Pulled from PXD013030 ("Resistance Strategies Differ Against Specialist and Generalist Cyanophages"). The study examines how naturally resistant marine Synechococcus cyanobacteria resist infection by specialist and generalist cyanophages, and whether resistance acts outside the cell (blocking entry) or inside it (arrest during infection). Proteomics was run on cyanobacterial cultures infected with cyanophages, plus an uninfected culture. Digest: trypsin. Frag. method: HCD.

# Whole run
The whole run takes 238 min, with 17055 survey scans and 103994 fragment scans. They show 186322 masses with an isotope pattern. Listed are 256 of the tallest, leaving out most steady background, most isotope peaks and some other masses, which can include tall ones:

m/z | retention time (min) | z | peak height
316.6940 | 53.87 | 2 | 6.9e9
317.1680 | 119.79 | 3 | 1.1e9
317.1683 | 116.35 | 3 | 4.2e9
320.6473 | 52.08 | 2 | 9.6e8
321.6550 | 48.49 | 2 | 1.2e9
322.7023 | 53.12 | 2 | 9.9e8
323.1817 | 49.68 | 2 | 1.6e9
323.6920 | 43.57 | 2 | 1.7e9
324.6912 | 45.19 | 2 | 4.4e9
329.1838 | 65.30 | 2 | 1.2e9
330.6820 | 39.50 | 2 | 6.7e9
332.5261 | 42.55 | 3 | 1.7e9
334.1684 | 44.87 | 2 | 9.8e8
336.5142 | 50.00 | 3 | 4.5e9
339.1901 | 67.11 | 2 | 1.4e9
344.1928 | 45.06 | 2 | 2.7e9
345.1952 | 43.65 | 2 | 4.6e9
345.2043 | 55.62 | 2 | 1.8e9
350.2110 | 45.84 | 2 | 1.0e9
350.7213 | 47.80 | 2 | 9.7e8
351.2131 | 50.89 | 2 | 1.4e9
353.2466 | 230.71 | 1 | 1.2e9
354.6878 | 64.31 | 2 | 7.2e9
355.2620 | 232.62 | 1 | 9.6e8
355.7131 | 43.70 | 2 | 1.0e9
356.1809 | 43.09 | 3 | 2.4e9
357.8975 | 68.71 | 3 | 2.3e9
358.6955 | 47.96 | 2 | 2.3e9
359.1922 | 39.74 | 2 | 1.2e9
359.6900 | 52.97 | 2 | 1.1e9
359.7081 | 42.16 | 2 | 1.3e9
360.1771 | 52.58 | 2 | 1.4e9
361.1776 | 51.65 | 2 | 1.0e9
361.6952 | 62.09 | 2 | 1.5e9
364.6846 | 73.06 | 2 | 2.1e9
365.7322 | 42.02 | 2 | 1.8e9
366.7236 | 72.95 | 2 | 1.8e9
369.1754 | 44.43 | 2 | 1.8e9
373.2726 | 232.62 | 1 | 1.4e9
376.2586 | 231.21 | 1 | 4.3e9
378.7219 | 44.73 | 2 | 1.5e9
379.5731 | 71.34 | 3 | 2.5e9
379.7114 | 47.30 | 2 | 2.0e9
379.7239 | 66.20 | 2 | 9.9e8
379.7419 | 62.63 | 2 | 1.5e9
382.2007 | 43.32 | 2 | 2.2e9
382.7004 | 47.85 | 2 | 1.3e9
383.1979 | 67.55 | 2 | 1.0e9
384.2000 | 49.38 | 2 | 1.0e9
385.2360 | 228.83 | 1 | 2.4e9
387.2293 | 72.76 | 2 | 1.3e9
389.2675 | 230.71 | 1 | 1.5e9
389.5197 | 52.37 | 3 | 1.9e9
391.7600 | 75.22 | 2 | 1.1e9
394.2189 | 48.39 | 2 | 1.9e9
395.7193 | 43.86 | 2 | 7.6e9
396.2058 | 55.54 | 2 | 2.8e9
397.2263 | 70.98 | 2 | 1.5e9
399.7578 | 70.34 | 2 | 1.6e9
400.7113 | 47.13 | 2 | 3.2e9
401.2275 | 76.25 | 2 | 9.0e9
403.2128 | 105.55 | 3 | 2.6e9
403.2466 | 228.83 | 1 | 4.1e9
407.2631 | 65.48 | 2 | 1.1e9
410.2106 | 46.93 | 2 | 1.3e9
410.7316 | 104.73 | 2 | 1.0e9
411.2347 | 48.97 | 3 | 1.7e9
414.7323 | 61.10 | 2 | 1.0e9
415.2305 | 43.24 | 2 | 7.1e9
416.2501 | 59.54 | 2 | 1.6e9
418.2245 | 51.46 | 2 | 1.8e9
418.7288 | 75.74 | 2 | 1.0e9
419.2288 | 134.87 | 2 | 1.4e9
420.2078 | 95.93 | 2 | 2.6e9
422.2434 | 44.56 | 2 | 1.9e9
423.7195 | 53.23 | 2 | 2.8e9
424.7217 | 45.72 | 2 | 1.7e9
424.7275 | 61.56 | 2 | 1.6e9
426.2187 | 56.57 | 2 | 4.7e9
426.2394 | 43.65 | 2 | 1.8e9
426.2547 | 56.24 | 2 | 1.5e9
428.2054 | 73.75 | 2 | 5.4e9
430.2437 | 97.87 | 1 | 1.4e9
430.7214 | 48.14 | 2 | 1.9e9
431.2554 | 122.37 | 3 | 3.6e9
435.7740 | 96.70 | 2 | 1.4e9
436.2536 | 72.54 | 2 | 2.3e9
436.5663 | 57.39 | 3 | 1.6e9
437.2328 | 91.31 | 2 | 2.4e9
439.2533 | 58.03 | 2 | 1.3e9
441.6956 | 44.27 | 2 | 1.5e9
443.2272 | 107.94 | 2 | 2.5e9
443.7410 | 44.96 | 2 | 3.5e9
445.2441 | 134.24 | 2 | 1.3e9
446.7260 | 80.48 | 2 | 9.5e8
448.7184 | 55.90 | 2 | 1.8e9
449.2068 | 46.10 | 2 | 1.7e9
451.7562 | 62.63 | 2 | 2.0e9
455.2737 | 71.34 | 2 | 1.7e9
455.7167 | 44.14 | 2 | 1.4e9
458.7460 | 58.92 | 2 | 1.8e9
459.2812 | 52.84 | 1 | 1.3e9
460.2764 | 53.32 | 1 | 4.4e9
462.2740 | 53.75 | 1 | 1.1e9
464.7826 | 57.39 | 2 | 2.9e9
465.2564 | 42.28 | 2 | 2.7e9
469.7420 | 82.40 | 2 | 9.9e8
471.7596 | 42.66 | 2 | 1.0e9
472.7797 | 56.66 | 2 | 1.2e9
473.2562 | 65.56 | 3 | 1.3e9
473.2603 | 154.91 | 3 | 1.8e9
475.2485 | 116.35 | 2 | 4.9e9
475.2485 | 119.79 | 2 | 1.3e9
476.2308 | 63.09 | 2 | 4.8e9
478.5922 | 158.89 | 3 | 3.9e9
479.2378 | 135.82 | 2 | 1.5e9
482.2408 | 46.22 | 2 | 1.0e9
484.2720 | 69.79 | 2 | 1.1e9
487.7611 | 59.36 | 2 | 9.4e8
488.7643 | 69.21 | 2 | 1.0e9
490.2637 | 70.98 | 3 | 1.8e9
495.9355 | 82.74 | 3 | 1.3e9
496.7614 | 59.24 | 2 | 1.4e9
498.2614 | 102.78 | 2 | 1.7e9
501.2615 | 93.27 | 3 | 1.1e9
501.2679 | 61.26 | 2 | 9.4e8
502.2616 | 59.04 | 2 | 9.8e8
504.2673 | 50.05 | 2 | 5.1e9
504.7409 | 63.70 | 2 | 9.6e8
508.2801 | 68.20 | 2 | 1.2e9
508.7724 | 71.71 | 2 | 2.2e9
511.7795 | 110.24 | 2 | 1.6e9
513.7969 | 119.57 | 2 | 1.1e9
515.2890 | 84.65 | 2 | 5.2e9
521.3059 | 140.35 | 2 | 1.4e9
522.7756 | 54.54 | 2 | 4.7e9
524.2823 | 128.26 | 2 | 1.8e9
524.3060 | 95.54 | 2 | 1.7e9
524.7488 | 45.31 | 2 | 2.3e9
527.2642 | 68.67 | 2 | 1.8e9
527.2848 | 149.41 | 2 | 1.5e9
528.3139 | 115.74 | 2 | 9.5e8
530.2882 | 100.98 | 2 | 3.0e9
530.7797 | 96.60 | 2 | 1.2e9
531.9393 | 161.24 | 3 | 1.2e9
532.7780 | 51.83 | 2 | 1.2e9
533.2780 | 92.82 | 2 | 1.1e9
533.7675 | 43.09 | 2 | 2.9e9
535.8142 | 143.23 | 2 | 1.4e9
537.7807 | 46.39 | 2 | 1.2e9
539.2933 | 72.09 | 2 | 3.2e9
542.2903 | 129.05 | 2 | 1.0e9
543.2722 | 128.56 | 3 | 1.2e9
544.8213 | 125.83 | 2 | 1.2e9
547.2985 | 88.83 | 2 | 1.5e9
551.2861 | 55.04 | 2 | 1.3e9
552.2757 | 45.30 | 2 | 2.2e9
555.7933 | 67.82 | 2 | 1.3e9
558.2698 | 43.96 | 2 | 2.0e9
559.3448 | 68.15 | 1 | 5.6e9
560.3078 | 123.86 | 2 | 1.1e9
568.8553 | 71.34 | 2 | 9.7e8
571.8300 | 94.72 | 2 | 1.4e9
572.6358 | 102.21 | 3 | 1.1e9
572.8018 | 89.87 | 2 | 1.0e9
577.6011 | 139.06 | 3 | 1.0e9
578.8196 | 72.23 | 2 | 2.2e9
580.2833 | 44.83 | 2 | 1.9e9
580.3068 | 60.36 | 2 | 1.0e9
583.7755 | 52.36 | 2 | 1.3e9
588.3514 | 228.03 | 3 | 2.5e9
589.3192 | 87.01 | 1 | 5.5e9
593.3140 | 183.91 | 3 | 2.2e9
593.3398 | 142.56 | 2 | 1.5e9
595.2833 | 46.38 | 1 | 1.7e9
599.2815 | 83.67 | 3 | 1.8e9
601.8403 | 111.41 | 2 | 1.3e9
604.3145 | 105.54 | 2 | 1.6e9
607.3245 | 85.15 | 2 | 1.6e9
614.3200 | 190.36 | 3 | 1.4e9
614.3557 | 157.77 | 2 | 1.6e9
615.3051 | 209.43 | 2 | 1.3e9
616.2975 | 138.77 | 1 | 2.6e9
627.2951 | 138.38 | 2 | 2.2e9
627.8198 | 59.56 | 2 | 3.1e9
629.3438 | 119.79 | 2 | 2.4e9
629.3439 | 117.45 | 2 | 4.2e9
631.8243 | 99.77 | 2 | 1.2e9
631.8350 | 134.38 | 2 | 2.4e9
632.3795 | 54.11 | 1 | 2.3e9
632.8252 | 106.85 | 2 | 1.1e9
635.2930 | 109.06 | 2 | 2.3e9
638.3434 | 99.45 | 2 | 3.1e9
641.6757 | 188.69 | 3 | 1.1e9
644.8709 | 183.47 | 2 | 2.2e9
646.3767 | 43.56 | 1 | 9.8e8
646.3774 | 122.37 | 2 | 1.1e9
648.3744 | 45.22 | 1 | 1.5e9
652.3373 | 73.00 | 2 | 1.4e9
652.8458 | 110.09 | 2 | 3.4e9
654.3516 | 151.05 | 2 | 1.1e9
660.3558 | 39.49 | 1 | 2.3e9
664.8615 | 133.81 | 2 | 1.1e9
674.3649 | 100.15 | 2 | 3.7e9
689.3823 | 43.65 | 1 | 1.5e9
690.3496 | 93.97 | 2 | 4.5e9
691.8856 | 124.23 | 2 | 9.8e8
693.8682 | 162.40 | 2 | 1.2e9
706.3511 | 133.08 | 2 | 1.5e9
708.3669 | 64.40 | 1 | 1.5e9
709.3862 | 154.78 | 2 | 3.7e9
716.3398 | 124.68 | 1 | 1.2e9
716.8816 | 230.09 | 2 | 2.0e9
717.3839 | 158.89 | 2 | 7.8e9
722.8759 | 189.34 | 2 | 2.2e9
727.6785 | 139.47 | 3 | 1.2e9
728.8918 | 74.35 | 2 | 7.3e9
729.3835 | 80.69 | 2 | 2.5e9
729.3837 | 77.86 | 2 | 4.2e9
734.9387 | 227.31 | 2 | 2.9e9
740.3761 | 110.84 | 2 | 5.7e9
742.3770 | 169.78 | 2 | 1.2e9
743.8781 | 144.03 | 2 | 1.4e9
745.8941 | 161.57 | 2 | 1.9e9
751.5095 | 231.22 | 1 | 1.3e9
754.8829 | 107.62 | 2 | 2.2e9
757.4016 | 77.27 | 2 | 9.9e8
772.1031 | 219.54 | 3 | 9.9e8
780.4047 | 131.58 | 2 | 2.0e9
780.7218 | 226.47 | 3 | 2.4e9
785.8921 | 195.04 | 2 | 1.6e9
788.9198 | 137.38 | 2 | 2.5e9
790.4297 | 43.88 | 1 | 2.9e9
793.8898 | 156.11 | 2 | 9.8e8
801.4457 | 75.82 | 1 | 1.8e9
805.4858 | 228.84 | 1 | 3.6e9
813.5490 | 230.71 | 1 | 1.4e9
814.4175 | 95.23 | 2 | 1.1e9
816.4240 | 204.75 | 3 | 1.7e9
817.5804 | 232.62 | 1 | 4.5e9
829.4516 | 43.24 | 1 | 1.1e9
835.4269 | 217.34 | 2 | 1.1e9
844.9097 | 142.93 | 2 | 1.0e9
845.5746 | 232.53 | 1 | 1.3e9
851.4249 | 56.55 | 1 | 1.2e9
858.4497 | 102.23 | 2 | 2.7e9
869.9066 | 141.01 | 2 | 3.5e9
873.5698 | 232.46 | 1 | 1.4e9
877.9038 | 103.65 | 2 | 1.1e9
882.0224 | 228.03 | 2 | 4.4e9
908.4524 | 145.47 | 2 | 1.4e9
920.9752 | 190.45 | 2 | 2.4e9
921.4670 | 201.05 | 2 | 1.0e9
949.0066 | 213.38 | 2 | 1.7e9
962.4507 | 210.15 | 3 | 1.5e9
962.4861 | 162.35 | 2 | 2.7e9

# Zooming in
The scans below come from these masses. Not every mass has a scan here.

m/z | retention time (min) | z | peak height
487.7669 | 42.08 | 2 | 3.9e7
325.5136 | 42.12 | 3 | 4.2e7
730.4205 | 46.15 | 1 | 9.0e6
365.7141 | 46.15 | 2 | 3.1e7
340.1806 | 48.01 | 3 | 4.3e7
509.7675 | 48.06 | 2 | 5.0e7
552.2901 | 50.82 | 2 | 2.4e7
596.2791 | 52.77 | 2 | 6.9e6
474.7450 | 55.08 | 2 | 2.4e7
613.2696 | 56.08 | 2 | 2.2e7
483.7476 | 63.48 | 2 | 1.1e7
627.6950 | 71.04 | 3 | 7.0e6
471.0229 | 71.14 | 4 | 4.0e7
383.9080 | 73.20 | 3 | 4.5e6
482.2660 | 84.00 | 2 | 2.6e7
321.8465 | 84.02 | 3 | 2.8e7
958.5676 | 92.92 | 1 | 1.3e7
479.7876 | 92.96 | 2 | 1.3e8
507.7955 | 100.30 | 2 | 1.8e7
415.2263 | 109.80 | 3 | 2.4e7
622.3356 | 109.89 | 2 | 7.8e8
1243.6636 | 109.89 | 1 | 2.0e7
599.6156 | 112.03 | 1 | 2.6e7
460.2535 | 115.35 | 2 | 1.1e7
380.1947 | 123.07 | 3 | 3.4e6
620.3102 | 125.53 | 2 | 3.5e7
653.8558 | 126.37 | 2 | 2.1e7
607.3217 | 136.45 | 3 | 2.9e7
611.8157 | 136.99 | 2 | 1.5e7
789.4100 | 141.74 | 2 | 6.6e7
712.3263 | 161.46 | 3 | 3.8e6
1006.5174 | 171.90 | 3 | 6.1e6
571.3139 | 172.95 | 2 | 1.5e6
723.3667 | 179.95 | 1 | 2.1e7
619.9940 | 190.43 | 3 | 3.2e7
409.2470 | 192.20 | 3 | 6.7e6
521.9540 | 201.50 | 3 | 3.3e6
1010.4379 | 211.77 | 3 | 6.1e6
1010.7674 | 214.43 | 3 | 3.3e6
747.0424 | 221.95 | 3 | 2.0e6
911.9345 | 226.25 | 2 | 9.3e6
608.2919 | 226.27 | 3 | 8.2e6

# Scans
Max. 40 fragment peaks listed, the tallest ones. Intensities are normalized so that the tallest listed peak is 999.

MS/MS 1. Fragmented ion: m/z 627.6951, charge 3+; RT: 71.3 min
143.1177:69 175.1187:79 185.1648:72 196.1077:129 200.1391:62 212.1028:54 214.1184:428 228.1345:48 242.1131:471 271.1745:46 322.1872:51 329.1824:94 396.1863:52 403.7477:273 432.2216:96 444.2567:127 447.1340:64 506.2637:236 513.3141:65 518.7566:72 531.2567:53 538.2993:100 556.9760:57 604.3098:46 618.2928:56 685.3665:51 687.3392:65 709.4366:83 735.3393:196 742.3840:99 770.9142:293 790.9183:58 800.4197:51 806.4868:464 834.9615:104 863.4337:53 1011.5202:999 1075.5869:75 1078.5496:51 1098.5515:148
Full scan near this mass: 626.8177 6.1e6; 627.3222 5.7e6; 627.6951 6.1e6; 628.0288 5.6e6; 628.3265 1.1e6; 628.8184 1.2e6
Fragment annotation: 175.1187: y1 +R | 513.3141: y4 +PLQ | 709.4366: y6 +PV | 806.4868: y7 +P | 403.7477: y7^2 | 770.9142: y13^2 | 834.9615: y14^2 +K | 556.9760: y14^3 | 1075.5869: b9 | 538.2993: b9^2 | 185.1648: a2 | 735.3393: internal-PEENHK
Ranking:
1. LVKPEENHKPPVPLQR (fairly confident)

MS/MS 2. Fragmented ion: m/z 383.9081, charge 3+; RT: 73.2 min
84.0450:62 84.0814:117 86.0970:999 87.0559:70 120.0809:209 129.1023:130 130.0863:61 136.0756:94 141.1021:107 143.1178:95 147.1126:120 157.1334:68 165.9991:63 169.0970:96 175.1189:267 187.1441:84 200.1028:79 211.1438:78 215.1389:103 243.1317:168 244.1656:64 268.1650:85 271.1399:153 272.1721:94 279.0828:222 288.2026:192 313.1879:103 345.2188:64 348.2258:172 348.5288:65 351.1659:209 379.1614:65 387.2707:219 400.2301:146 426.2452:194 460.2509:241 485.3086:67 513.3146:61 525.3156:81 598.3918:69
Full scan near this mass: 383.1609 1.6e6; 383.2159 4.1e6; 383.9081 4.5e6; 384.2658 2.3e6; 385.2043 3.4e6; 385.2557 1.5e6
Fragment annotation: 175.1189: y1 +R | 272.1721: y2 +P | 400.2301: y3 +Q | 513.3146: y4 +I | 141.1021: b2-18^2 | 143.1178: a1 | 268.1650: internal-VAP | 313.1879: internal-AIQ | 84.0450: imm. Q-17 | 84.0814: imm. K-17 | 86.0970: imm. L/I
Ranking:
1. [Carbamidomethyl]-LKVAPAIQPR (doubtful)
2. LK[Carbamidomethyl]VAPAIQPR (doubtful)
The doubt is over which residue is modified.

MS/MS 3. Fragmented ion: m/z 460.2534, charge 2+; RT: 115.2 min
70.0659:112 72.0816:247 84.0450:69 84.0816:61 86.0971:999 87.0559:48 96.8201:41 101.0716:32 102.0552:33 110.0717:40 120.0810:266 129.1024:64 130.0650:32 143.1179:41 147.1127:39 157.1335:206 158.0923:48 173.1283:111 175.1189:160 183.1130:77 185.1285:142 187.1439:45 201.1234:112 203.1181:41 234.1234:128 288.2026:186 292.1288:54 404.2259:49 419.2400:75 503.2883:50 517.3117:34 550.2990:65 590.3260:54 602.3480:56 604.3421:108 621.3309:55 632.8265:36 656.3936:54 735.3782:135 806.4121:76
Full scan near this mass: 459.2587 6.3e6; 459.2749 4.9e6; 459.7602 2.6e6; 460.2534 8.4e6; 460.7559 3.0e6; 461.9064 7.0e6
Fragment annotation: 175.1189: y1 +R | 288.2026: y2 +L | 550.2990: y4 +FD | 621.3309: y5 +A | 735.3782: y6 +N | 806.4121: y7 +A | 185.1285: b2 +LA | 158.0923: y1-17 | 157.1335: a2 | 86.0971: imm. L/I | 87.0559: imm. N | 120.0810: imm. F
Ranking:
1. LANAFDLR (confident)

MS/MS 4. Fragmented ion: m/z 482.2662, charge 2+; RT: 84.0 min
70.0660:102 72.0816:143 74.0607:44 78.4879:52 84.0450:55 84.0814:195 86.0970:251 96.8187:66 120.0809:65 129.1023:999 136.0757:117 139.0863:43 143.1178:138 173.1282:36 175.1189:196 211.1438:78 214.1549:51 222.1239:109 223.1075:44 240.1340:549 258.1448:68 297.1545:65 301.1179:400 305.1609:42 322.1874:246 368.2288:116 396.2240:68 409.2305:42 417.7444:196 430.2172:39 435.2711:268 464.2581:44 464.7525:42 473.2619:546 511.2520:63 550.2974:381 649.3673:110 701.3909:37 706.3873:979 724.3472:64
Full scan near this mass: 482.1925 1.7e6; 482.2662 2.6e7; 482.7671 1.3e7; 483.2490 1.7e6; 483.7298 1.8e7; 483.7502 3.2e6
Fragment annotation: 175.1189: y1 +R | 322.1874: y2 +F | 435.2711: y3 +I | 550.2974: y4 +D | 649.3673: y5 +V | 706.3873: y6 +G | 417.7444: y7^2 +K | 258.1448: b2 +EK | 305.1609: y2-17 | 409.2305: y7-17^2 | 240.1340: b2-18 | 297.1545: b3-18 | 396.2240: b4-18 | 511.2520: b5-18 | 473.2619: parent-18^2 | 72.0816: imm. V | 84.0450: imm. E-18 | 84.0814: imm. K-17 | 86.0970: imm. L/I | 120.0809: imm. F
Ranking:
1. EKGVDIFR (confident)

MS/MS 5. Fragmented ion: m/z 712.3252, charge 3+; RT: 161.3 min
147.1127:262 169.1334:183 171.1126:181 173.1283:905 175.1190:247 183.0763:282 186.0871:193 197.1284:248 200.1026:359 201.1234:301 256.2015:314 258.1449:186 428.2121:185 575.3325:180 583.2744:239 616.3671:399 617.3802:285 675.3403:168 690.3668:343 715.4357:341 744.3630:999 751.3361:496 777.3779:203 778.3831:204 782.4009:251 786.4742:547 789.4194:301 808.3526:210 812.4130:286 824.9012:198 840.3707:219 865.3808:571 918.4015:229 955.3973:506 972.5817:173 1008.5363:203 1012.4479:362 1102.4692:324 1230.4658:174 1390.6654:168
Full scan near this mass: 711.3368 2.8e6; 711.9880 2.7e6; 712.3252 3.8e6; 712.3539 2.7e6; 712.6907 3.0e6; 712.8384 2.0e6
Fragment annotation: 147.1127: y1 +K | 583.2744: y5 | 840.3707: y7 +EQ | 955.3973: y8 +D | 1102.4692: y9 +F | 918.4015: b8
Ranking:
1. VVSM[Oxidation]PC[Carbamidomethyl]VELFDEQSDAYK with an M+2 precursor (fairly confident)

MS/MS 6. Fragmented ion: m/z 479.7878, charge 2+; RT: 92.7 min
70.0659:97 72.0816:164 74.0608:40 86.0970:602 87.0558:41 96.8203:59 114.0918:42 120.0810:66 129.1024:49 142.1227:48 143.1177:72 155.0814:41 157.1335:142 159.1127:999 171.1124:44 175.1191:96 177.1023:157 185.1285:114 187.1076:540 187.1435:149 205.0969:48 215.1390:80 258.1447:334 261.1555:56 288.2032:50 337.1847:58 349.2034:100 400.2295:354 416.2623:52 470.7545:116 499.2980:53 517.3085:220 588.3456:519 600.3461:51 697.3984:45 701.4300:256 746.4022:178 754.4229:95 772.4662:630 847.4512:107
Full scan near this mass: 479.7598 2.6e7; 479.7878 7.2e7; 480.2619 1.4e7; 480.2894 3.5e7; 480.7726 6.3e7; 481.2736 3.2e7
Fragment annotation: 175.1191: y1 +R | 288.2032: y2 +L | 416.2623: y3 +Q | 517.3085: y4 +T | 588.3456: y5 +A | 701.4300: y6 +L | 772.4662: y7 +A | 187.1076: b2 +SV | 258.1447: b3 +A | 499.2980: y4-18 | 159.1127: a2 | 143.1177: internal-VA-28 | 157.1335: internal-AL-28 | 171.1124: internal-VA | 185.1285: internal-AL | 72.0816: imm. V | 74.0608: imm. T | 86.0970: imm. L/I
Ranking:
1. SVALATQLR (confident)

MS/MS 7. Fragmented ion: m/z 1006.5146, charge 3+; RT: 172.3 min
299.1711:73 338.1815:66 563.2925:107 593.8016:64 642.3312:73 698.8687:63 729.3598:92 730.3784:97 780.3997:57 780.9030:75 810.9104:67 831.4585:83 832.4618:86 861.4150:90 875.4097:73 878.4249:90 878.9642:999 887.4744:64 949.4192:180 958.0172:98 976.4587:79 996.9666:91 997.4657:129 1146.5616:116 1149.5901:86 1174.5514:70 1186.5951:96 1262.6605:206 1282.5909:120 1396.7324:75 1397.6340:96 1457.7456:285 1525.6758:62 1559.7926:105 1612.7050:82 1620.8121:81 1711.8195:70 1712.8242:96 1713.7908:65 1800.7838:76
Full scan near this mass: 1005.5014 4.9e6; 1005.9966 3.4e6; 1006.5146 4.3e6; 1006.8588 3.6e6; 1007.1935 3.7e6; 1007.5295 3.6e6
Fragment annotation: 875.4097: y9 | 976.4587: y10 +T | 1146.5616: y12 +GL | 1457.7456: y15 +PTL | 1620.8121: y16 +Y | 810.9104: y16^2 | 563.2925: b5 | 887.4744: b8 +PQV | 1186.5951: b11 +GQN | 593.8016: b11^2 | 642.3312: b12^2 +P | 1396.7324: b13 +I | 698.8687: b13^2 | 1559.7926: b14 +Y | 780.3997: b14^2 | 780.9030: b14^2+i
Ranking:
1. RTAAYPQVGQNPIYPTLGLTGEAGEVADK with an M+1 precursor (fairly confident)

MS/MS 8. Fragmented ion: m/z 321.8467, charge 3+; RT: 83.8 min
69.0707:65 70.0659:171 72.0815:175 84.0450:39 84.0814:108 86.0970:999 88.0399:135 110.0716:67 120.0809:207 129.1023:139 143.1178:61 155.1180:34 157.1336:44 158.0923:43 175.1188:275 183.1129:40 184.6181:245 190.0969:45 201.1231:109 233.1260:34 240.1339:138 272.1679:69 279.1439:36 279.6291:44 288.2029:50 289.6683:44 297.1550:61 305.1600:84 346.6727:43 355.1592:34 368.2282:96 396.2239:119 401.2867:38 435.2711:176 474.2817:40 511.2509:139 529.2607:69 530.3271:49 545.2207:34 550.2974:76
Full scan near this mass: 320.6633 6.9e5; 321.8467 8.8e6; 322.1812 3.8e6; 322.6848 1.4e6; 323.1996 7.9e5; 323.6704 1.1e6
Same neutral mass as scan 4, in a different charge state and at about the same time. Shared peaks include that scan's y1, y3 and y4.
Fragment annotation: 175.1188: y1 +R | 435.2711: y3 +IF | 550.2974: y4 +D | 529.2607: b5 | 158.0923: y1-17 | 305.1600: y2-17 | 240.1339: b2-18 | 297.1550: b3-18 | 396.2239: b4-18 | 511.2509: b5-18 | 72.0815: imm. V | 84.0450: imm. E-18 | 84.0814: imm. K-17 | 86.0970: imm. L/I | 88.0399: imm. D | 120.0809: imm. F
Ranking:
1. EKGVDIFR (fairly confident)

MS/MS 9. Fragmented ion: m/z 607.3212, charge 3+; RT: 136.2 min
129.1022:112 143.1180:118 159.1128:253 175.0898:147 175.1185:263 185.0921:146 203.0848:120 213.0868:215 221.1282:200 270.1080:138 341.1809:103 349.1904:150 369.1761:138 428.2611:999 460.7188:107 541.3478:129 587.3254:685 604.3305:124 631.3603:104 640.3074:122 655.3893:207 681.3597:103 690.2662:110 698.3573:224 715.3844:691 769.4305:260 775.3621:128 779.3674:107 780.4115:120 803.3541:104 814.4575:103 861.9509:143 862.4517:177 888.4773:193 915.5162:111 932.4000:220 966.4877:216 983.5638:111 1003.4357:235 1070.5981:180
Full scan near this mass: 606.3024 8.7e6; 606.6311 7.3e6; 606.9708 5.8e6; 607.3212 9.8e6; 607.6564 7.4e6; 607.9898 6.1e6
Fragment annotation: 175.1185: y1 +R | 428.2611: y4 +PVG | 541.3478: y5 +L | 655.3893: y6 +N | 769.4305: y7 +N | 983.5638: y9 +TI | 1070.5981: y10 +S | 604.3305: y11^2 +H | 861.9509: y16^2 | 213.0868: b2 +PD | 270.1080: b3 +G | 369.1761: b4 +V | 640.3074: b12^2 | 460.7188: b9-18^2 | 185.0921: a2 | 341.1809: a4 | 862.4517: y16^2+i
Ranking:
1. PDGVIMHSTINNLPVGR (confident)

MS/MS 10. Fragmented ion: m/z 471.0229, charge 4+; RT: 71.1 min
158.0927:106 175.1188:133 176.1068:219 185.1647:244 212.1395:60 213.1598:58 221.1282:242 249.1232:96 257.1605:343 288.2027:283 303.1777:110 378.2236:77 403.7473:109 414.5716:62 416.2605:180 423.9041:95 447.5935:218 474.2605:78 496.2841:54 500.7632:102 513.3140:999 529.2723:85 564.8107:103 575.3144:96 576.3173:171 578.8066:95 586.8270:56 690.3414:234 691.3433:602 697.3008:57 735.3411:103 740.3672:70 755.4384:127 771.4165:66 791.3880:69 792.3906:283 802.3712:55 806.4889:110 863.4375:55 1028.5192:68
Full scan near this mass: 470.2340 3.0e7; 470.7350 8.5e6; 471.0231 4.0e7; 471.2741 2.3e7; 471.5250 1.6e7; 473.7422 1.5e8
Same neutral mass as scan 1, at another charge and at about the same time. The peaks in common include that scan's y1, y4, y7 and y7^2.
Fragment annotation: 175.1188: y1 +R | 303.1777: y2 +Q | 416.2605: y3 +L | 513.3140: y4 +P | 257.1605: y4^2 | 806.4889: y7 +PPV | 403.7473: y7^2 | 213.1598: b2 +LV | 586.8270: b10^2 | 423.9041: b11^3 +P | 158.0927: y1-17 | 496.2841: y4-17 | 185.1647: a2 | 735.3411: internal-PEENHK
Ranking:
1. LVKPEENHKPPVPLQR (confident)

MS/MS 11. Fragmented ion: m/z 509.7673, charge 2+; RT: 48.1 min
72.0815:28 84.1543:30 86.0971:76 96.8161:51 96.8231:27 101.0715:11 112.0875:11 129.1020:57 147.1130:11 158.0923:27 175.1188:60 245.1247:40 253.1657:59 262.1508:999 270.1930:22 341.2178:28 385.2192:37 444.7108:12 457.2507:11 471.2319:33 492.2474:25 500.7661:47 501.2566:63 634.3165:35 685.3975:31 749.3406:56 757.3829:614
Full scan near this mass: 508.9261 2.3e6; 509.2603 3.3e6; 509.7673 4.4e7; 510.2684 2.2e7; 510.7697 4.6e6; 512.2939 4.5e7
Fragment annotation: 175.1188: y1 +R | 262.1508: y2 +S | 634.3165: y6 | 749.3406: y7 +D | 270.1930: b2 +LR | 385.2192: b3 +D | 757.3829: b7 | 158.0923: y1-17 | 245.1247: y2-17 | 444.7108: y8-17^2 | 253.1657: b2-17 | 500.7661: parent-18^2 | 501.2566: parent-17^2 | 86.0971: imm. L/I | 112.0875: imm. R-17
Ranking:
1. LRDSIGDSR (confident)

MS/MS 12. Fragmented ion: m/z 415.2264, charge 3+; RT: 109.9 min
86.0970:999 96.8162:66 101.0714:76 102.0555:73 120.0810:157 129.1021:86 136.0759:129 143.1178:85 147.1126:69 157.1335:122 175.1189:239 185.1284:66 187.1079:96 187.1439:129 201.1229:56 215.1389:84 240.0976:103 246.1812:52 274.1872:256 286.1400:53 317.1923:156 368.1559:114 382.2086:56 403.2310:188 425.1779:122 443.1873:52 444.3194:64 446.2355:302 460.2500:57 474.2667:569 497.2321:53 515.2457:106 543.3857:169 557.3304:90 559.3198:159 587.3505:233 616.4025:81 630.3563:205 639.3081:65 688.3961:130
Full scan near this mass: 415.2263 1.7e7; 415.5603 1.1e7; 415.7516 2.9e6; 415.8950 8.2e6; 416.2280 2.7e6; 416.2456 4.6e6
Fragment annotation: 175.1189: y1 +R | 317.1923: y3 +AA | 446.2355: y4 +E | 559.3198: y5 +L | 630.3563: y6 +A | 515.2457: b5 | 497.2321: b5-18 | 101.0714: a1 | 86.0970: imm. L/I | 102.0555: imm. E
Ranking:
1. QASEVVALEAAR (confident)
Probably mixed in: EQQGITLAEVR (3+, m/z 415.23): 274.1872: y2 | 403.2310: y3 | 443.1873: b4 | 474.2667: y4 | 587.3505: y5 | 688.3961: y6

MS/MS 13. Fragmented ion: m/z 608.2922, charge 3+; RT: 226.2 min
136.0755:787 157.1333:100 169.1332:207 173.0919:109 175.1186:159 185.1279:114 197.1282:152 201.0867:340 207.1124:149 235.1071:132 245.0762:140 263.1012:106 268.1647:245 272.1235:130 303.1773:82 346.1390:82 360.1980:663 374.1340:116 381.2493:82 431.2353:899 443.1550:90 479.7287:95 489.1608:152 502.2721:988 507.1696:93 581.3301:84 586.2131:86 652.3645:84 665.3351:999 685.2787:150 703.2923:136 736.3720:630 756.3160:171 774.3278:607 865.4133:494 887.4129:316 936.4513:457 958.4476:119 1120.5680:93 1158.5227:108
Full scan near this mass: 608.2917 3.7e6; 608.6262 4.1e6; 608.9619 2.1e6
Fragment annotation: 175.1186: y1 +R | 303.1773: y3 +GA | 360.1980: y4 +G | 431.2353: y5 +A | 502.2721: y6 +A | 665.3351: y7 +Y | 736.3720: y8 +A | 865.4133: y9 +E | 936.4513: y10 +A | 1120.5680: y12 +AI | 245.0762: b2 +ED | 507.1696: b4 +FD | 703.2923: b6 +PV | 774.3278: b7 +A | 887.4129: b8 +I | 958.4476: b9 +A | 1158.5227: b11 +EA | 374.1340: b3-18 | 489.1608: b4-18 | 586.2131: b5-18 | 685.2787: b6-18 | 756.3160: b7-18 | 157.1333: internal-AI-28 | 169.1332: internal-PV-28 | 173.0919: internal-AE-28 | 185.1279: internal-AI | 197.1282: internal-PV | 201.0867: internal-AE | 207.1124: internal-AY-28 | 235.1071: internal-AY | 263.1012: internal-DF | 268.1647: internal-PVA | 272.1235: internal-AEA | 381.2493: internal-PVAI | 581.3301: internal-PVAIAE | 136.0755: imm. Y
Ranking:
1. EDFDPVAIAEAYAAGGAR (confident)

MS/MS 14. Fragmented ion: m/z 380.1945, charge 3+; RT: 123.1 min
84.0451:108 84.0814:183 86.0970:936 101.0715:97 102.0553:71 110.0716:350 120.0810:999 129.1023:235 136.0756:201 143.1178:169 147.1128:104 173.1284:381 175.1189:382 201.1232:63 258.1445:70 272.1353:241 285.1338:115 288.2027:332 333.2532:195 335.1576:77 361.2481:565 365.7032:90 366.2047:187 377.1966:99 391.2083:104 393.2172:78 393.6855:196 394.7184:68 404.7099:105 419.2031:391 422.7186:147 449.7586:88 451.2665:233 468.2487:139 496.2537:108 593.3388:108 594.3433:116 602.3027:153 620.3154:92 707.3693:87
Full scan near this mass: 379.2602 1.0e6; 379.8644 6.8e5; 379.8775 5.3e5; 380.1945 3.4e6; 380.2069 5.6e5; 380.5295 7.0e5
Fragment annotation: 147.1128: y1 +K | 707.3693: y6 | 422.7186: y7^2 +H | 496.2537: y8^2 +F | 129.1023: y1-18 | 84.0451: imm. E-18 | 84.0814: imm. K-17 | 86.0970: imm. L/I | 102.0553: imm. E | 110.0716: imm. H | 120.0810: imm. F
Ranking:
1. FFHEGFNLK (fairly confident)

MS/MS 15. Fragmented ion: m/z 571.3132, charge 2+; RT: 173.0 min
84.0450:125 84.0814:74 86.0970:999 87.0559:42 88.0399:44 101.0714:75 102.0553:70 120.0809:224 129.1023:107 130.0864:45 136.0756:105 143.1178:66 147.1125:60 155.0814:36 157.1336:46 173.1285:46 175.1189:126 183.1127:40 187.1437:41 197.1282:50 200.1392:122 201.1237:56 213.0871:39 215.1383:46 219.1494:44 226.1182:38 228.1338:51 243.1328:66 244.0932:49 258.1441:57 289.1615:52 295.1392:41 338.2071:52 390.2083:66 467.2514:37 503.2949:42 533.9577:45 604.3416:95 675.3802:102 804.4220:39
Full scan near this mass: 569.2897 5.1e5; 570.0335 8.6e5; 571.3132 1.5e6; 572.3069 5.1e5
Fragment annotation: 175.1189: y1 +R | 289.1615: y3 +GG | 390.2083: y4 +T | 503.2949: y5 +L | 604.3416: y6 +T | 675.3802: y7 +A | 804.4220: y8 +E | 338.2071: b3 +[Gln->pyro-Glu]-QLL | 467.2514: b4 +E | 84.0450: a1 | 197.1282: a2 | 187.1437: internal-TL-28 | 215.1383: internal-TL | 243.1328: internal-LE | 86.0970: imm. L/I | 101.0714: imm. Q | 102.0553: imm. E
Ranking:
1. [Gln->pyro-Glu]-QLLEATLTGGR (confident)

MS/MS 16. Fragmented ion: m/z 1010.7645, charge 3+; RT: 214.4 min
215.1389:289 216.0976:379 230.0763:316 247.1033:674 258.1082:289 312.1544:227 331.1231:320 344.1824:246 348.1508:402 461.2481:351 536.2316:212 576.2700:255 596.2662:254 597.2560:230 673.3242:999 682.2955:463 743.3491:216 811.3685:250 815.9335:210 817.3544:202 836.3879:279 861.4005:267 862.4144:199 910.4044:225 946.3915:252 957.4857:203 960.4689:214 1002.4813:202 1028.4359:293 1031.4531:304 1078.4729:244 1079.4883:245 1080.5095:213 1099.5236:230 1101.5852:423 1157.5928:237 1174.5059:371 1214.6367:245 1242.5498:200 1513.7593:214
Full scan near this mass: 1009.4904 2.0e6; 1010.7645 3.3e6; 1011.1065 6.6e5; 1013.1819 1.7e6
Fragment annotation: 247.1033: y2 +NN | 348.1508: y3 +T | 536.2316: y5 +ST | 811.3685: y8 +AGF | 1174.5059: y11 +EAY | 817.3544: b7 | 946.3915: b8 +E | 1028.4359: b19^2 | 230.0763: y2-17 | 331.1231: y3-17 | 312.1544: b3-18
Ranking:
1. VTEQEETEGLDIGEHGMEAYAGFSTTNN with an M+1 precursor (tentative)

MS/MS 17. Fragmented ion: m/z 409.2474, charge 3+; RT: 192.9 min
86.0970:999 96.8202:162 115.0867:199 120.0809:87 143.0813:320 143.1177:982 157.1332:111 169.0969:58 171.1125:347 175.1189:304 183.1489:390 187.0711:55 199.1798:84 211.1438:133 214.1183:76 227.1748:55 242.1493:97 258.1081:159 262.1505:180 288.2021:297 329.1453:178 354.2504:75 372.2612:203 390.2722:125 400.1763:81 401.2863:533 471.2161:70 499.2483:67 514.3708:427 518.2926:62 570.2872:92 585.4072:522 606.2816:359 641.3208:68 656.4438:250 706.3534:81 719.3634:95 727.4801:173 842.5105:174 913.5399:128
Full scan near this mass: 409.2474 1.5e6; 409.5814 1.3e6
Fragment annotation: 175.1189: y1 +R | 288.2021: y2 +L | 401.2863: y3 +L | 514.3708: y4 +L | 585.4072: y5 +A | 656.4438: y6 +A | 727.4801: y7 +A | 842.5105: y8 +D | 913.5399: y9 +A | 171.1125: b2 +GI | 242.1493: b3 +A | 499.2483: b6 +AAD | 570.2872: b7 +A | 641.3208: b8 +A | 143.1177: a2 | 115.0867: internal-AA-28 | 143.0813: internal-AA | 187.0711: internal-AD | 199.1798: internal-LL-28 | 214.1183: internal-AAA | 227.1748: internal-LL | 258.1081: internal-AAD | 329.1453: internal-AAAD | 86.0970: imm. L/I
Ranking:
1. GIAAADAAALLLR (confident)

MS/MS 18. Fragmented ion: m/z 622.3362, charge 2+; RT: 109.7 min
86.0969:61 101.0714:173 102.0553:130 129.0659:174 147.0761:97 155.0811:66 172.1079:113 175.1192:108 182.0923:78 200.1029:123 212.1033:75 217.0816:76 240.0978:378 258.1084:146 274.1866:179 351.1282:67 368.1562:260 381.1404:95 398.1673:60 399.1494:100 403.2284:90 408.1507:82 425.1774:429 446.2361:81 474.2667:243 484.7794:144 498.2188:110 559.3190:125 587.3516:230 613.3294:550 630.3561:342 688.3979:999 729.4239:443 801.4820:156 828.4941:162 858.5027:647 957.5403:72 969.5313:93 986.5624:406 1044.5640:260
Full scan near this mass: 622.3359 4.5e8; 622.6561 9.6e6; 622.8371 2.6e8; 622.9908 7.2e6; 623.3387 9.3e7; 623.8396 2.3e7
Same neutral mass as scan 12, in a different charge state and at about the same time. The peaks in common include scan 12's y1, y4, y5 and y6.
Fragment annotation: 175.1192: y1 +R | 446.2361: y4 +EAA | 559.3190: y5 +L | 630.3561: y6 +A | 729.4239: y7 +V | 828.4941: y8 +V | 957.5403: y9 +E | 1044.5640: y10 +S | 200.1029: b2 +QA | 182.0923: b2-18 | 398.1673: b4-18 | 399.1494: b4-17 | 498.2188: b5-17 | 101.0714: a1 | 172.1079: a2 | 613.3294: parent-18^2 | 86.0969: imm. L/I | 102.0553: imm. E
Ranking:
1. QASEVVALEAAR (confident)
Probably mixed in: EQQGITLAEVR (2+, m/z 622.34): 258.1084: b2 | 274.1866: y2 | 403.2284: y3 | 474.2667: y4 | 587.3516: y5 | 688.3979: y6 | 801.4820: y7 | 858.5027: y8 | 986.5624: y9

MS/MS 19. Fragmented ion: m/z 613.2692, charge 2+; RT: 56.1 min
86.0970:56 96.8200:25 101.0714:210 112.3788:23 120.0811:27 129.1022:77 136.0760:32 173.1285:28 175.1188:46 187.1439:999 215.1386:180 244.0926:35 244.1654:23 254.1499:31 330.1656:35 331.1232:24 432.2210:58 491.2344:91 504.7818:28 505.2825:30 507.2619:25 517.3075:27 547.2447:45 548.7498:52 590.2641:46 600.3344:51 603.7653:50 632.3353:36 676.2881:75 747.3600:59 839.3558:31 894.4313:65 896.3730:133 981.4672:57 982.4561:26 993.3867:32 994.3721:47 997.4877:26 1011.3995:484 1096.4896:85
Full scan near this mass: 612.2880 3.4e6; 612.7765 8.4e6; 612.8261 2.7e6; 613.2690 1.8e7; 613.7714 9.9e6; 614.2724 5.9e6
Fragment annotation: 432.2210: y4 | 547.2447: y5 +D | 676.2881: y6 +E | 839.3558: y7 +Y | 896.3730: y8 +G | 1011.3995: y9 +D | 215.1386: b2 +TI | 330.1656: b3 +D | 129.1022: y1-18 | 993.3867: y9-18 | 994.3721: y9-17 | 187.1439: a2 | 86.0970: imm. L/I | 136.0760: imm. Y
Ranking:
1. TIDGYEDNGNK (confident)

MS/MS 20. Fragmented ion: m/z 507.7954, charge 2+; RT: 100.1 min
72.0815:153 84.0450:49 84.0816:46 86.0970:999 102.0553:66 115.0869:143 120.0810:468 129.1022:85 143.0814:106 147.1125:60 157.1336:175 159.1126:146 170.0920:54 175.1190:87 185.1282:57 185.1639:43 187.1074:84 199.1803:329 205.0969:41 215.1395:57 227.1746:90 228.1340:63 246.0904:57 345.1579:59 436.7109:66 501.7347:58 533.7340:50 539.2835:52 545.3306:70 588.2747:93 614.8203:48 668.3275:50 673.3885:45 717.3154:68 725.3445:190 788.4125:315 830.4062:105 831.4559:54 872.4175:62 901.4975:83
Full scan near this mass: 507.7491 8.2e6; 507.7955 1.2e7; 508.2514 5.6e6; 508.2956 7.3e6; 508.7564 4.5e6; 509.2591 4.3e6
Fragment annotation: 147.1125: y1 +K | 545.3306: y5 | 673.3885: y6 +Q | 788.4125: y7 +D | 901.4975: y8 +L | 227.1746: b2 +LL | 129.1022: y1-18 | 199.1803: a2 | 72.0815: imm. V | 84.0450: imm. E-18 | 84.0816: imm. K-17 | 86.0970: imm. L/I | 102.0553: imm. E
Ranking:
1. LLDQGVELK (confident)

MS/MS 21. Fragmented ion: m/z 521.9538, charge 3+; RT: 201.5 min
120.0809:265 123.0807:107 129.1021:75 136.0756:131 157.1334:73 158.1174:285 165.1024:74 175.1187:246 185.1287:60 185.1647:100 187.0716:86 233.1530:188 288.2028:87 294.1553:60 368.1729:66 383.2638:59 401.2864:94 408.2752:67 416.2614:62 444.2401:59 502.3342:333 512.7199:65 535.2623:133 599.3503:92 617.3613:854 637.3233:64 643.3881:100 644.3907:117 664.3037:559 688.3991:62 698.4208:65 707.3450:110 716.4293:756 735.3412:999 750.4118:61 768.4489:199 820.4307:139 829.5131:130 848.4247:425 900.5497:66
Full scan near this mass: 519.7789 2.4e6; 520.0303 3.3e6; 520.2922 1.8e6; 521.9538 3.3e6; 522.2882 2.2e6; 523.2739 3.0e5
Fragment annotation: 175.1187: y1 +R | 288.2028: y2 +L | 401.2864: y3 +I | 502.3342: y4 +T | 617.3613: y5 +D | 716.4293: y6 +V | 829.5131: y7 +I | 900.5497: y8 +A | 535.2623: b5 | 664.3037: b6 +E | 735.3412: b7 +A | 368.1729: b7^2 | 848.4247: b8 +I | 599.3503: y5-18 | 698.4208: y6-18 | 707.3450: a7 | 820.4307: a8 | 157.1334: internal-AI-28 | 185.1287: internal-AI | 136.0756: imm. Y
Ranking:
1. RGYSAEAIVDTILR (confident)

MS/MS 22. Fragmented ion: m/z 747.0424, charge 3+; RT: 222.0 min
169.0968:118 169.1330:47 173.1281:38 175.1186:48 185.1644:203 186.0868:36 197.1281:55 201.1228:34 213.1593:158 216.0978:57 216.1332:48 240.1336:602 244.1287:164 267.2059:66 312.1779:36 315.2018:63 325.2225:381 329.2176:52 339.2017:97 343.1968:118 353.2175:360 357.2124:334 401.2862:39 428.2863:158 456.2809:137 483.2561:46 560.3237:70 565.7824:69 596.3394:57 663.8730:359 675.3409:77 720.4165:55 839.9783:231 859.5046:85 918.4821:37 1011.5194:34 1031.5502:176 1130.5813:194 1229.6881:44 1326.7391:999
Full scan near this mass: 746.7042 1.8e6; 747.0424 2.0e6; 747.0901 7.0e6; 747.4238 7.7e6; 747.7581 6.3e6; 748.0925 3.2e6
Fragment annotation: no assignments
Ranking: unknown

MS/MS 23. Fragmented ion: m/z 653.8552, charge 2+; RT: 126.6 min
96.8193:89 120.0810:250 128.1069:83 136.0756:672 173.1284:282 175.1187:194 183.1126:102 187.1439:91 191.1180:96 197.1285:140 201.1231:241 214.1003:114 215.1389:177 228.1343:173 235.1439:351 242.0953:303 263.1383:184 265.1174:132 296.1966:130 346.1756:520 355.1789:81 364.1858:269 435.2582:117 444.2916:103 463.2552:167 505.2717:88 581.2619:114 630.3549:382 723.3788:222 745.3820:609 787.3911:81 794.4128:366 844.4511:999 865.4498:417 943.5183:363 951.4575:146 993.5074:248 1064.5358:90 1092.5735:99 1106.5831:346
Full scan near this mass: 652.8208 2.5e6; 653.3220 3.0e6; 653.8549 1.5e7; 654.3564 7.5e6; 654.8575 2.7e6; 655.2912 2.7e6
Fragment annotation: 175.1187: y1 +R | 444.2916: y4 +GVI | 630.3549: y6 +GE | 745.3820: y7 +D | 844.4511: y8 +V | 943.5183: y9 +V | 1106.5831: y10 +Y | 201.1231: b2 +VT | 364.1858: b3 +Y | 463.2552: b4 +V | 183.1126: b2-18 | 346.1756: b3-18 | 173.1284: a2 | 435.2582: a4 | 235.1439: internal-YV-28 | 263.1383: internal-YV | 265.1174: internal-TY | 136.0756: imm. Y
Ranking:
1. VTYVVDGEGVIR (confident)

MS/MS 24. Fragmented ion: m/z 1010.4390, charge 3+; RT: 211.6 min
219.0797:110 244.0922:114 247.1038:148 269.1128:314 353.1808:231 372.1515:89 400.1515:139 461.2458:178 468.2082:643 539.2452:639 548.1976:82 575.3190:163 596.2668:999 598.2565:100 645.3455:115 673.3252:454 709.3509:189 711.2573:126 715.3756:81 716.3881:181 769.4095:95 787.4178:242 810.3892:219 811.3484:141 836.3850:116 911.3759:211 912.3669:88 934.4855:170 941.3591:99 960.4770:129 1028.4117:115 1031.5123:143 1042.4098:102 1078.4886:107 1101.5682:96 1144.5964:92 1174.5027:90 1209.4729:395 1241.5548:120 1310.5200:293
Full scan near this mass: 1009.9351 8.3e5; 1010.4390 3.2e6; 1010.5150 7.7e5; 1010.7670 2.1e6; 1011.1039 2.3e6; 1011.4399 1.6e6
Fragment annotation: 247.1038: y2 +NN | 811.3484: y8 | 1174.5027: y11 +EAY | 1028.4117: y10-17
Ranking:
1. VTEQEETEGLDIGEHGMEAYAGFSTTNN (tentative)

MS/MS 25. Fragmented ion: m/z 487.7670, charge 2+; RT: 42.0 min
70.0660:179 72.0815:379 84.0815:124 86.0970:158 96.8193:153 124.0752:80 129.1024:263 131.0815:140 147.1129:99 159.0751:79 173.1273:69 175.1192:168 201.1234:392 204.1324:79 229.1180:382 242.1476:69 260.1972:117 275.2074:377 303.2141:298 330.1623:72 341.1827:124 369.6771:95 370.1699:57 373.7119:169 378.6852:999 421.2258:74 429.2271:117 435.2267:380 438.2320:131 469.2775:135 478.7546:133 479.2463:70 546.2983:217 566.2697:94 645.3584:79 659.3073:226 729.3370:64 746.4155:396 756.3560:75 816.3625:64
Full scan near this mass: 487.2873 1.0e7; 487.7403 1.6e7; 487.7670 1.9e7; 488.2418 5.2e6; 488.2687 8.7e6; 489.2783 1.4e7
Fragment annotation: 175.1192: y1 +R | 303.2141: y2 +K | 546.2983: y4 +QD | 645.3584: y5 +V | 746.4155: y6 +T | 373.7119: y6^2 | 438.2320: y7^2 +E | 229.1180: b2 +VE | 330.1623: b3 +T | 429.2271: b4 +V | 201.1234: a2 | 478.7546: parent-18^2 | 479.2463: parent-17^2 | 72.0815: imm. V | 84.0815: imm. K-17
Ranking:
1. VETVQDKR (confident)

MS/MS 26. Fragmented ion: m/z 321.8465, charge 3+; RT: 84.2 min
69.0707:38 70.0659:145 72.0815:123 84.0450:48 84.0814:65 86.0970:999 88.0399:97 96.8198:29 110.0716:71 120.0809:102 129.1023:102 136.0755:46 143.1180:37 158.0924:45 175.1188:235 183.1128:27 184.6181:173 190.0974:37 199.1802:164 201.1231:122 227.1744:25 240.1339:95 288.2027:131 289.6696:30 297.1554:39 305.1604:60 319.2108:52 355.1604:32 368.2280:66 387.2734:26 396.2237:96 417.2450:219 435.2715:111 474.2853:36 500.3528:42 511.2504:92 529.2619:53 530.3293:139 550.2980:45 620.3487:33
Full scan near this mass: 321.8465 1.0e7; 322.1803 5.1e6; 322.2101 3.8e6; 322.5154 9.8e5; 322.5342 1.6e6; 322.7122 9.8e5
The same neutral mass as scan 4, at another charge and at about the same time. Recurring here: that scan's y1, y3 and y4.
Fragment annotation: 175.1188: y1 +R | 435.2715: y3 +IF | 550.2980: y4 +D | 529.2619: b5 | 158.0924: y1-17 | 305.1604: y2-17 | 240.1339: b2-18 | 297.1554: b3-18 | 396.2237: b4-18 | 511.2504: b5-18 | 72.0815: imm. V | 84.0450: imm. E-18 | 84.0814: imm. K-17 | 86.0970: imm. L/I | 88.0399: imm. D | 120.0809: imm. F
Ranking:
1. EKGVDIFR (fairly confident)

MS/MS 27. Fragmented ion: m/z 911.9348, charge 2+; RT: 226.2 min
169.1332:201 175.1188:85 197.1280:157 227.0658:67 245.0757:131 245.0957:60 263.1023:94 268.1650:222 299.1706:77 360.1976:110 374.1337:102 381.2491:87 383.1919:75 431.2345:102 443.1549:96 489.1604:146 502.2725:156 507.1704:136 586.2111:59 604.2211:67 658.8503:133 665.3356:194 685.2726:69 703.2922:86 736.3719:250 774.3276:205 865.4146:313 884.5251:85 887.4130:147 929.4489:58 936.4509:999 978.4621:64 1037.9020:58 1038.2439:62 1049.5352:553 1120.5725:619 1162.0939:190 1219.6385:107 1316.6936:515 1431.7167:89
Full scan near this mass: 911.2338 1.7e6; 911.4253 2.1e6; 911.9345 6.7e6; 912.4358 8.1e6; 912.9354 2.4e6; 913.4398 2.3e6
The same neutral mass as scan 13, at another charge and at about the same time. The peaks in common include scan 13's y4, y5, y6, y7, y8, y9, y10 and y12.
Fragment annotation: 175.1188: y1 +R | 360.1976: y4 +GGA | 431.2345: y5 +A | 502.2725: y6 +A | 665.3356: y7 +Y | 736.3719: y8 +A | 865.4146: y9 +E | 936.4509: y10 +A | 1049.5352: y11 +I | 1120.5725: y12 +A | 1219.6385: y13 +V | 1316.6936: y14 +P | 658.8503: y14^2 | 1431.7167: y15 +D | 245.0757: b2 +ED | 507.1704: b4 +FD | 604.2211: b5 +P | 703.2922: b6 +V | 774.3276: b7 +A | 887.4130: b8 +I | 227.0658: b2-18 | 374.1337: b3-18 | 489.1604: b4-18 | 586.2111: b5-18 | 169.1332: internal-PV-28 | 197.1280: internal-PV | 263.1023: internal-DF | 268.1650: internal-PVA | 381.2491: internal-PVAI | 383.1919: internal-DPVA
Ranking:
1. EDFDPVAIAEAYAAGGAR (confident)

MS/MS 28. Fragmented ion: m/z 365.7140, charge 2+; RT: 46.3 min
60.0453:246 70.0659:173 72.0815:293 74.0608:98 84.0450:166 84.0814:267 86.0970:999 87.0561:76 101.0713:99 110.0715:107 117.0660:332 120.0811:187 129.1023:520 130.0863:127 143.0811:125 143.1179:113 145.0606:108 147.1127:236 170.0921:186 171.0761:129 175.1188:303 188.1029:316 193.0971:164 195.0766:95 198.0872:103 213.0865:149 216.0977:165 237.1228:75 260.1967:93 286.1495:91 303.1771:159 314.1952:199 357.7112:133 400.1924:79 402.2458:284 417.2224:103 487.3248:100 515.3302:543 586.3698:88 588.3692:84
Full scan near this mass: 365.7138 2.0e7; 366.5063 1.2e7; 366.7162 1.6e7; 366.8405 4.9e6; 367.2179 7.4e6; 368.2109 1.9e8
Fragment annotation: 175.1188: y1 +R | 402.2458: y4 +GIG | 515.3302: y5 +I | 586.3698: y6 +A | 145.0606: b2 +GS | 216.0977: b3 +A | 198.0872: b3-18 | 117.0660: a2 | 188.1029: a3 | 60.0453: imm. S | 86.0970: imm. L/I
Ranking:
1. GSAIGIGR (confident)

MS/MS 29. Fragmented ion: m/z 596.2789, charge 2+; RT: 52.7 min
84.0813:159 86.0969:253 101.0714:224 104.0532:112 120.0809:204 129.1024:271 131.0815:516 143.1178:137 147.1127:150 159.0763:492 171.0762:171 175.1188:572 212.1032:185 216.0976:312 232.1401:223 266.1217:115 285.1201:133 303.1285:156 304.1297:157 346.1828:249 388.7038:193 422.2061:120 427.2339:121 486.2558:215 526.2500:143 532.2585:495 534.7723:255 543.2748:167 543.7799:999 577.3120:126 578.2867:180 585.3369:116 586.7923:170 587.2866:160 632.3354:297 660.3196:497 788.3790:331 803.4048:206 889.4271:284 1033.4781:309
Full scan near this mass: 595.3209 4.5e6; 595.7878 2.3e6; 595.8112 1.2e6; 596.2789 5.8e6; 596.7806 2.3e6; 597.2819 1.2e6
Fragment annotation: 175.1188: y1 +R | 232.1401: y2 +G | 346.1828: y3 +N | 532.2585: y4 +W | 660.3196: y5 +Q | 788.3790: y6 +Q | 889.4271: y7 +T | 1033.4781: y9 +GS | 159.0763: b2 +SA | 216.0976: b3 +G | 303.1285: b4 +S | 285.1201: b4-18 | 131.0815: a2 | 101.0714: imm. Q
Ranking:
1. SAGSTQQWNGR (confident)

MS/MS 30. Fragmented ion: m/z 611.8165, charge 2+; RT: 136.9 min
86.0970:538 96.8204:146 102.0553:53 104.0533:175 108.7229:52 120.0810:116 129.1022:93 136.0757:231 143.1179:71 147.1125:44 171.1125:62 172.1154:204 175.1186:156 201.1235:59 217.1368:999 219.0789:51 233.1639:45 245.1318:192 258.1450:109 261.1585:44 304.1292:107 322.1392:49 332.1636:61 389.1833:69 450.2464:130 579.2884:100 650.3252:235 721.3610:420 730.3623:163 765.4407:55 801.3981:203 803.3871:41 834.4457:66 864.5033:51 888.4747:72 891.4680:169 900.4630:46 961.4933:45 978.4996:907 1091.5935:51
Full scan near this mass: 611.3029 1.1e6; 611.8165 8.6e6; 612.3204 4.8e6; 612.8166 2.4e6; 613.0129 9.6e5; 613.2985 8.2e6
Fragment annotation: 175.1186: y1 +R | 450.2464: y4 +GFA | 579.2884: y5 +E | 650.3252: y6 +A | 721.3610: y7 +A | 834.4457: y8 +L | 891.4680: y9 +G | 978.4996: y10 +S | 1091.5935: y11 +I | 245.1318: b2 +MI | 332.1636: b3 +S | 389.1833: b4 +G | 217.1368: a2 | 143.1179: internal-GL-28 | 171.1125: internal-GL | 201.1235: internal-IS | 258.1450: internal-ISG | 86.0970: imm. L/I | 102.0553: imm. E | 104.0533: imm. M | 120.0810: imm. F
Ranking:
1. MISGLAAEGFAR (confident)

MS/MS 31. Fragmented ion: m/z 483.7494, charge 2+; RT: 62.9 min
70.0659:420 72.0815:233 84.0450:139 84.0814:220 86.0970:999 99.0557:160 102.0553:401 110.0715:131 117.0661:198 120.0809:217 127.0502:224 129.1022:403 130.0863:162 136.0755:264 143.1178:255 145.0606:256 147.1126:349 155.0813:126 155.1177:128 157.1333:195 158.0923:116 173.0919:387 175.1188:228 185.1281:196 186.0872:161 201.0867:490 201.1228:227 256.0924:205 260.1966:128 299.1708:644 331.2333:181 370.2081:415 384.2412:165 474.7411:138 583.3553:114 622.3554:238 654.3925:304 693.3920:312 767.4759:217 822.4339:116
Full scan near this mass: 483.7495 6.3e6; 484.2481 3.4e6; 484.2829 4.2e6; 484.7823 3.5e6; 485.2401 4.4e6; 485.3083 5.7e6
Fragment annotation: 147.1126: y1 +K | 260.1966: y2 +L | 331.2333: y3 +A | 622.3554: y5 +YQ | 693.3920: y6 +A | 822.4339: y7 +E | 145.0606: b2 +GS | 129.1022: y1-18 | 130.0863: y1-17 | 127.0502: b2-18 | 256.0924: b3-18 | 117.0661: a2 | 474.7411: parent-18^2 | 84.0450: imm. E-18 | 84.0814: imm. K-17 | 86.0970: imm. L/I | 102.0553: imm. E | 136.0755: imm. Y
Ranking:
1. GSEAYQALK (confident)

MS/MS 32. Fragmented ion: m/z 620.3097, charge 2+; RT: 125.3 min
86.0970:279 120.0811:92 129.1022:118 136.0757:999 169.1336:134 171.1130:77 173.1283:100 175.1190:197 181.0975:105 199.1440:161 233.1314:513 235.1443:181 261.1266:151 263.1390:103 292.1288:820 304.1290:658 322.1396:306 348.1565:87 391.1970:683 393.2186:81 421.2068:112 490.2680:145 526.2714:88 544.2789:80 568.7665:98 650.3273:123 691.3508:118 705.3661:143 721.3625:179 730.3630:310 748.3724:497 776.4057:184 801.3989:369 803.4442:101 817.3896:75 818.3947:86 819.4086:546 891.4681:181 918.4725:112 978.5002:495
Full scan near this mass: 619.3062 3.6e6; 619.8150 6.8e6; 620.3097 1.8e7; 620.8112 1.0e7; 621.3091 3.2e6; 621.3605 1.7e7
Fragment annotation: 175.1190: y1 +R | 650.3273: y6 | 721.3625: y7 +A | 891.4681: y9 +GL | 978.5002: y10 +S | 261.1266: b2 +M[Oxidation]I | 348.1565: b3 +S | 233.1314: a2 | 86.0970: imm. L/I | 120.0811: imm. F
Ranking:
1. M[Oxidation]ISGLAAEGFAR with an M+1 precursor (fairly confident)

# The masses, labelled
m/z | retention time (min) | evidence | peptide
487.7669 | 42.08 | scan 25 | VETVQDKR
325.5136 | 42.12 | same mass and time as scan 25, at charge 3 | VETVQDKR
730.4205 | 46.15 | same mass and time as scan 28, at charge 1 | GSAIGIGR
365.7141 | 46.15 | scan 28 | GSAIGIGR
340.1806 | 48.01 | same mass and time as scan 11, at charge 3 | LRDSIGDSR
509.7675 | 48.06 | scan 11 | LRDSIGDSR
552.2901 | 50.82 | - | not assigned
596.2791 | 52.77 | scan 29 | SAGSTQQWNGR
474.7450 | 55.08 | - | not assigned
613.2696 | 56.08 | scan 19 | TIDGYEDNGNK
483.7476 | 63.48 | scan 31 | GSEAYQALK
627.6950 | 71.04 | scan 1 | LVKPEENHKPPVPLQR
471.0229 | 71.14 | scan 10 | LVKPEENHKPPVPLQR
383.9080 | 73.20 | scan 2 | [Carbamidomethyl]-LKVAPAIQPR (only a guess)
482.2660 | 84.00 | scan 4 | EKGVDIFR
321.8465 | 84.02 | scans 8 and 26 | EKGVDIFR
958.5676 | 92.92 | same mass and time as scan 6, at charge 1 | SVALATQLR
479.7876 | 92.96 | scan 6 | SVALATQLR
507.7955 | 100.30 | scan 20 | LLDQGVELK
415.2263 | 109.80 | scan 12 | QASEVVALEAAR
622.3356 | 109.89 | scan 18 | QASEVVALEAAR
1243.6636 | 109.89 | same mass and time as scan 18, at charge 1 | QASEVVALEAAR
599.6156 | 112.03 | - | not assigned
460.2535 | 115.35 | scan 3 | LANAFDLR
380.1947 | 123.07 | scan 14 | FFHEGFNLK
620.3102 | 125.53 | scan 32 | M[Oxidation]ISGLAAEGFAR with an M+1 precursor
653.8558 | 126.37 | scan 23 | VTYVVDGEGVIR
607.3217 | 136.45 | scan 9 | PDGVIMHSTINNLPVGR
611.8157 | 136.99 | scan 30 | MISGLAAEGFAR
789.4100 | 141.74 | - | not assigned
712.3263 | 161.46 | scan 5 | VVSM[Oxidation]PC[Carbamidomethyl]VELFDEQSDAYK with an M+2 precursor
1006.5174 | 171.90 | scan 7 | RTAAYPQVGQNPIYPTLGLTGEAGEVADK with an M+1 precursor
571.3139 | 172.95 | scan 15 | [Gln->pyro-Glu]-QLLEATLTGGR
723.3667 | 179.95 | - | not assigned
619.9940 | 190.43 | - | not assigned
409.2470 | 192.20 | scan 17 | GIAAADAAALLLR
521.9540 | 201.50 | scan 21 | RGYSAEAIVDTILR
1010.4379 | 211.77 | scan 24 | VTEQEETEGLDIGEHGMEAYAGFSTTNN (uncertain)
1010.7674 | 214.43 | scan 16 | VTEQEETEGLDIGEHGMEAYAGFSTTNN with an M+1 precursor (uncertain)
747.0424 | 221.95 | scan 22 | not assigned
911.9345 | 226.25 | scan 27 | EDFDPVAIAEAYAAGGAR
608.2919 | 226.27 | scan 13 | EDFDPVAIAEAYAAGGAR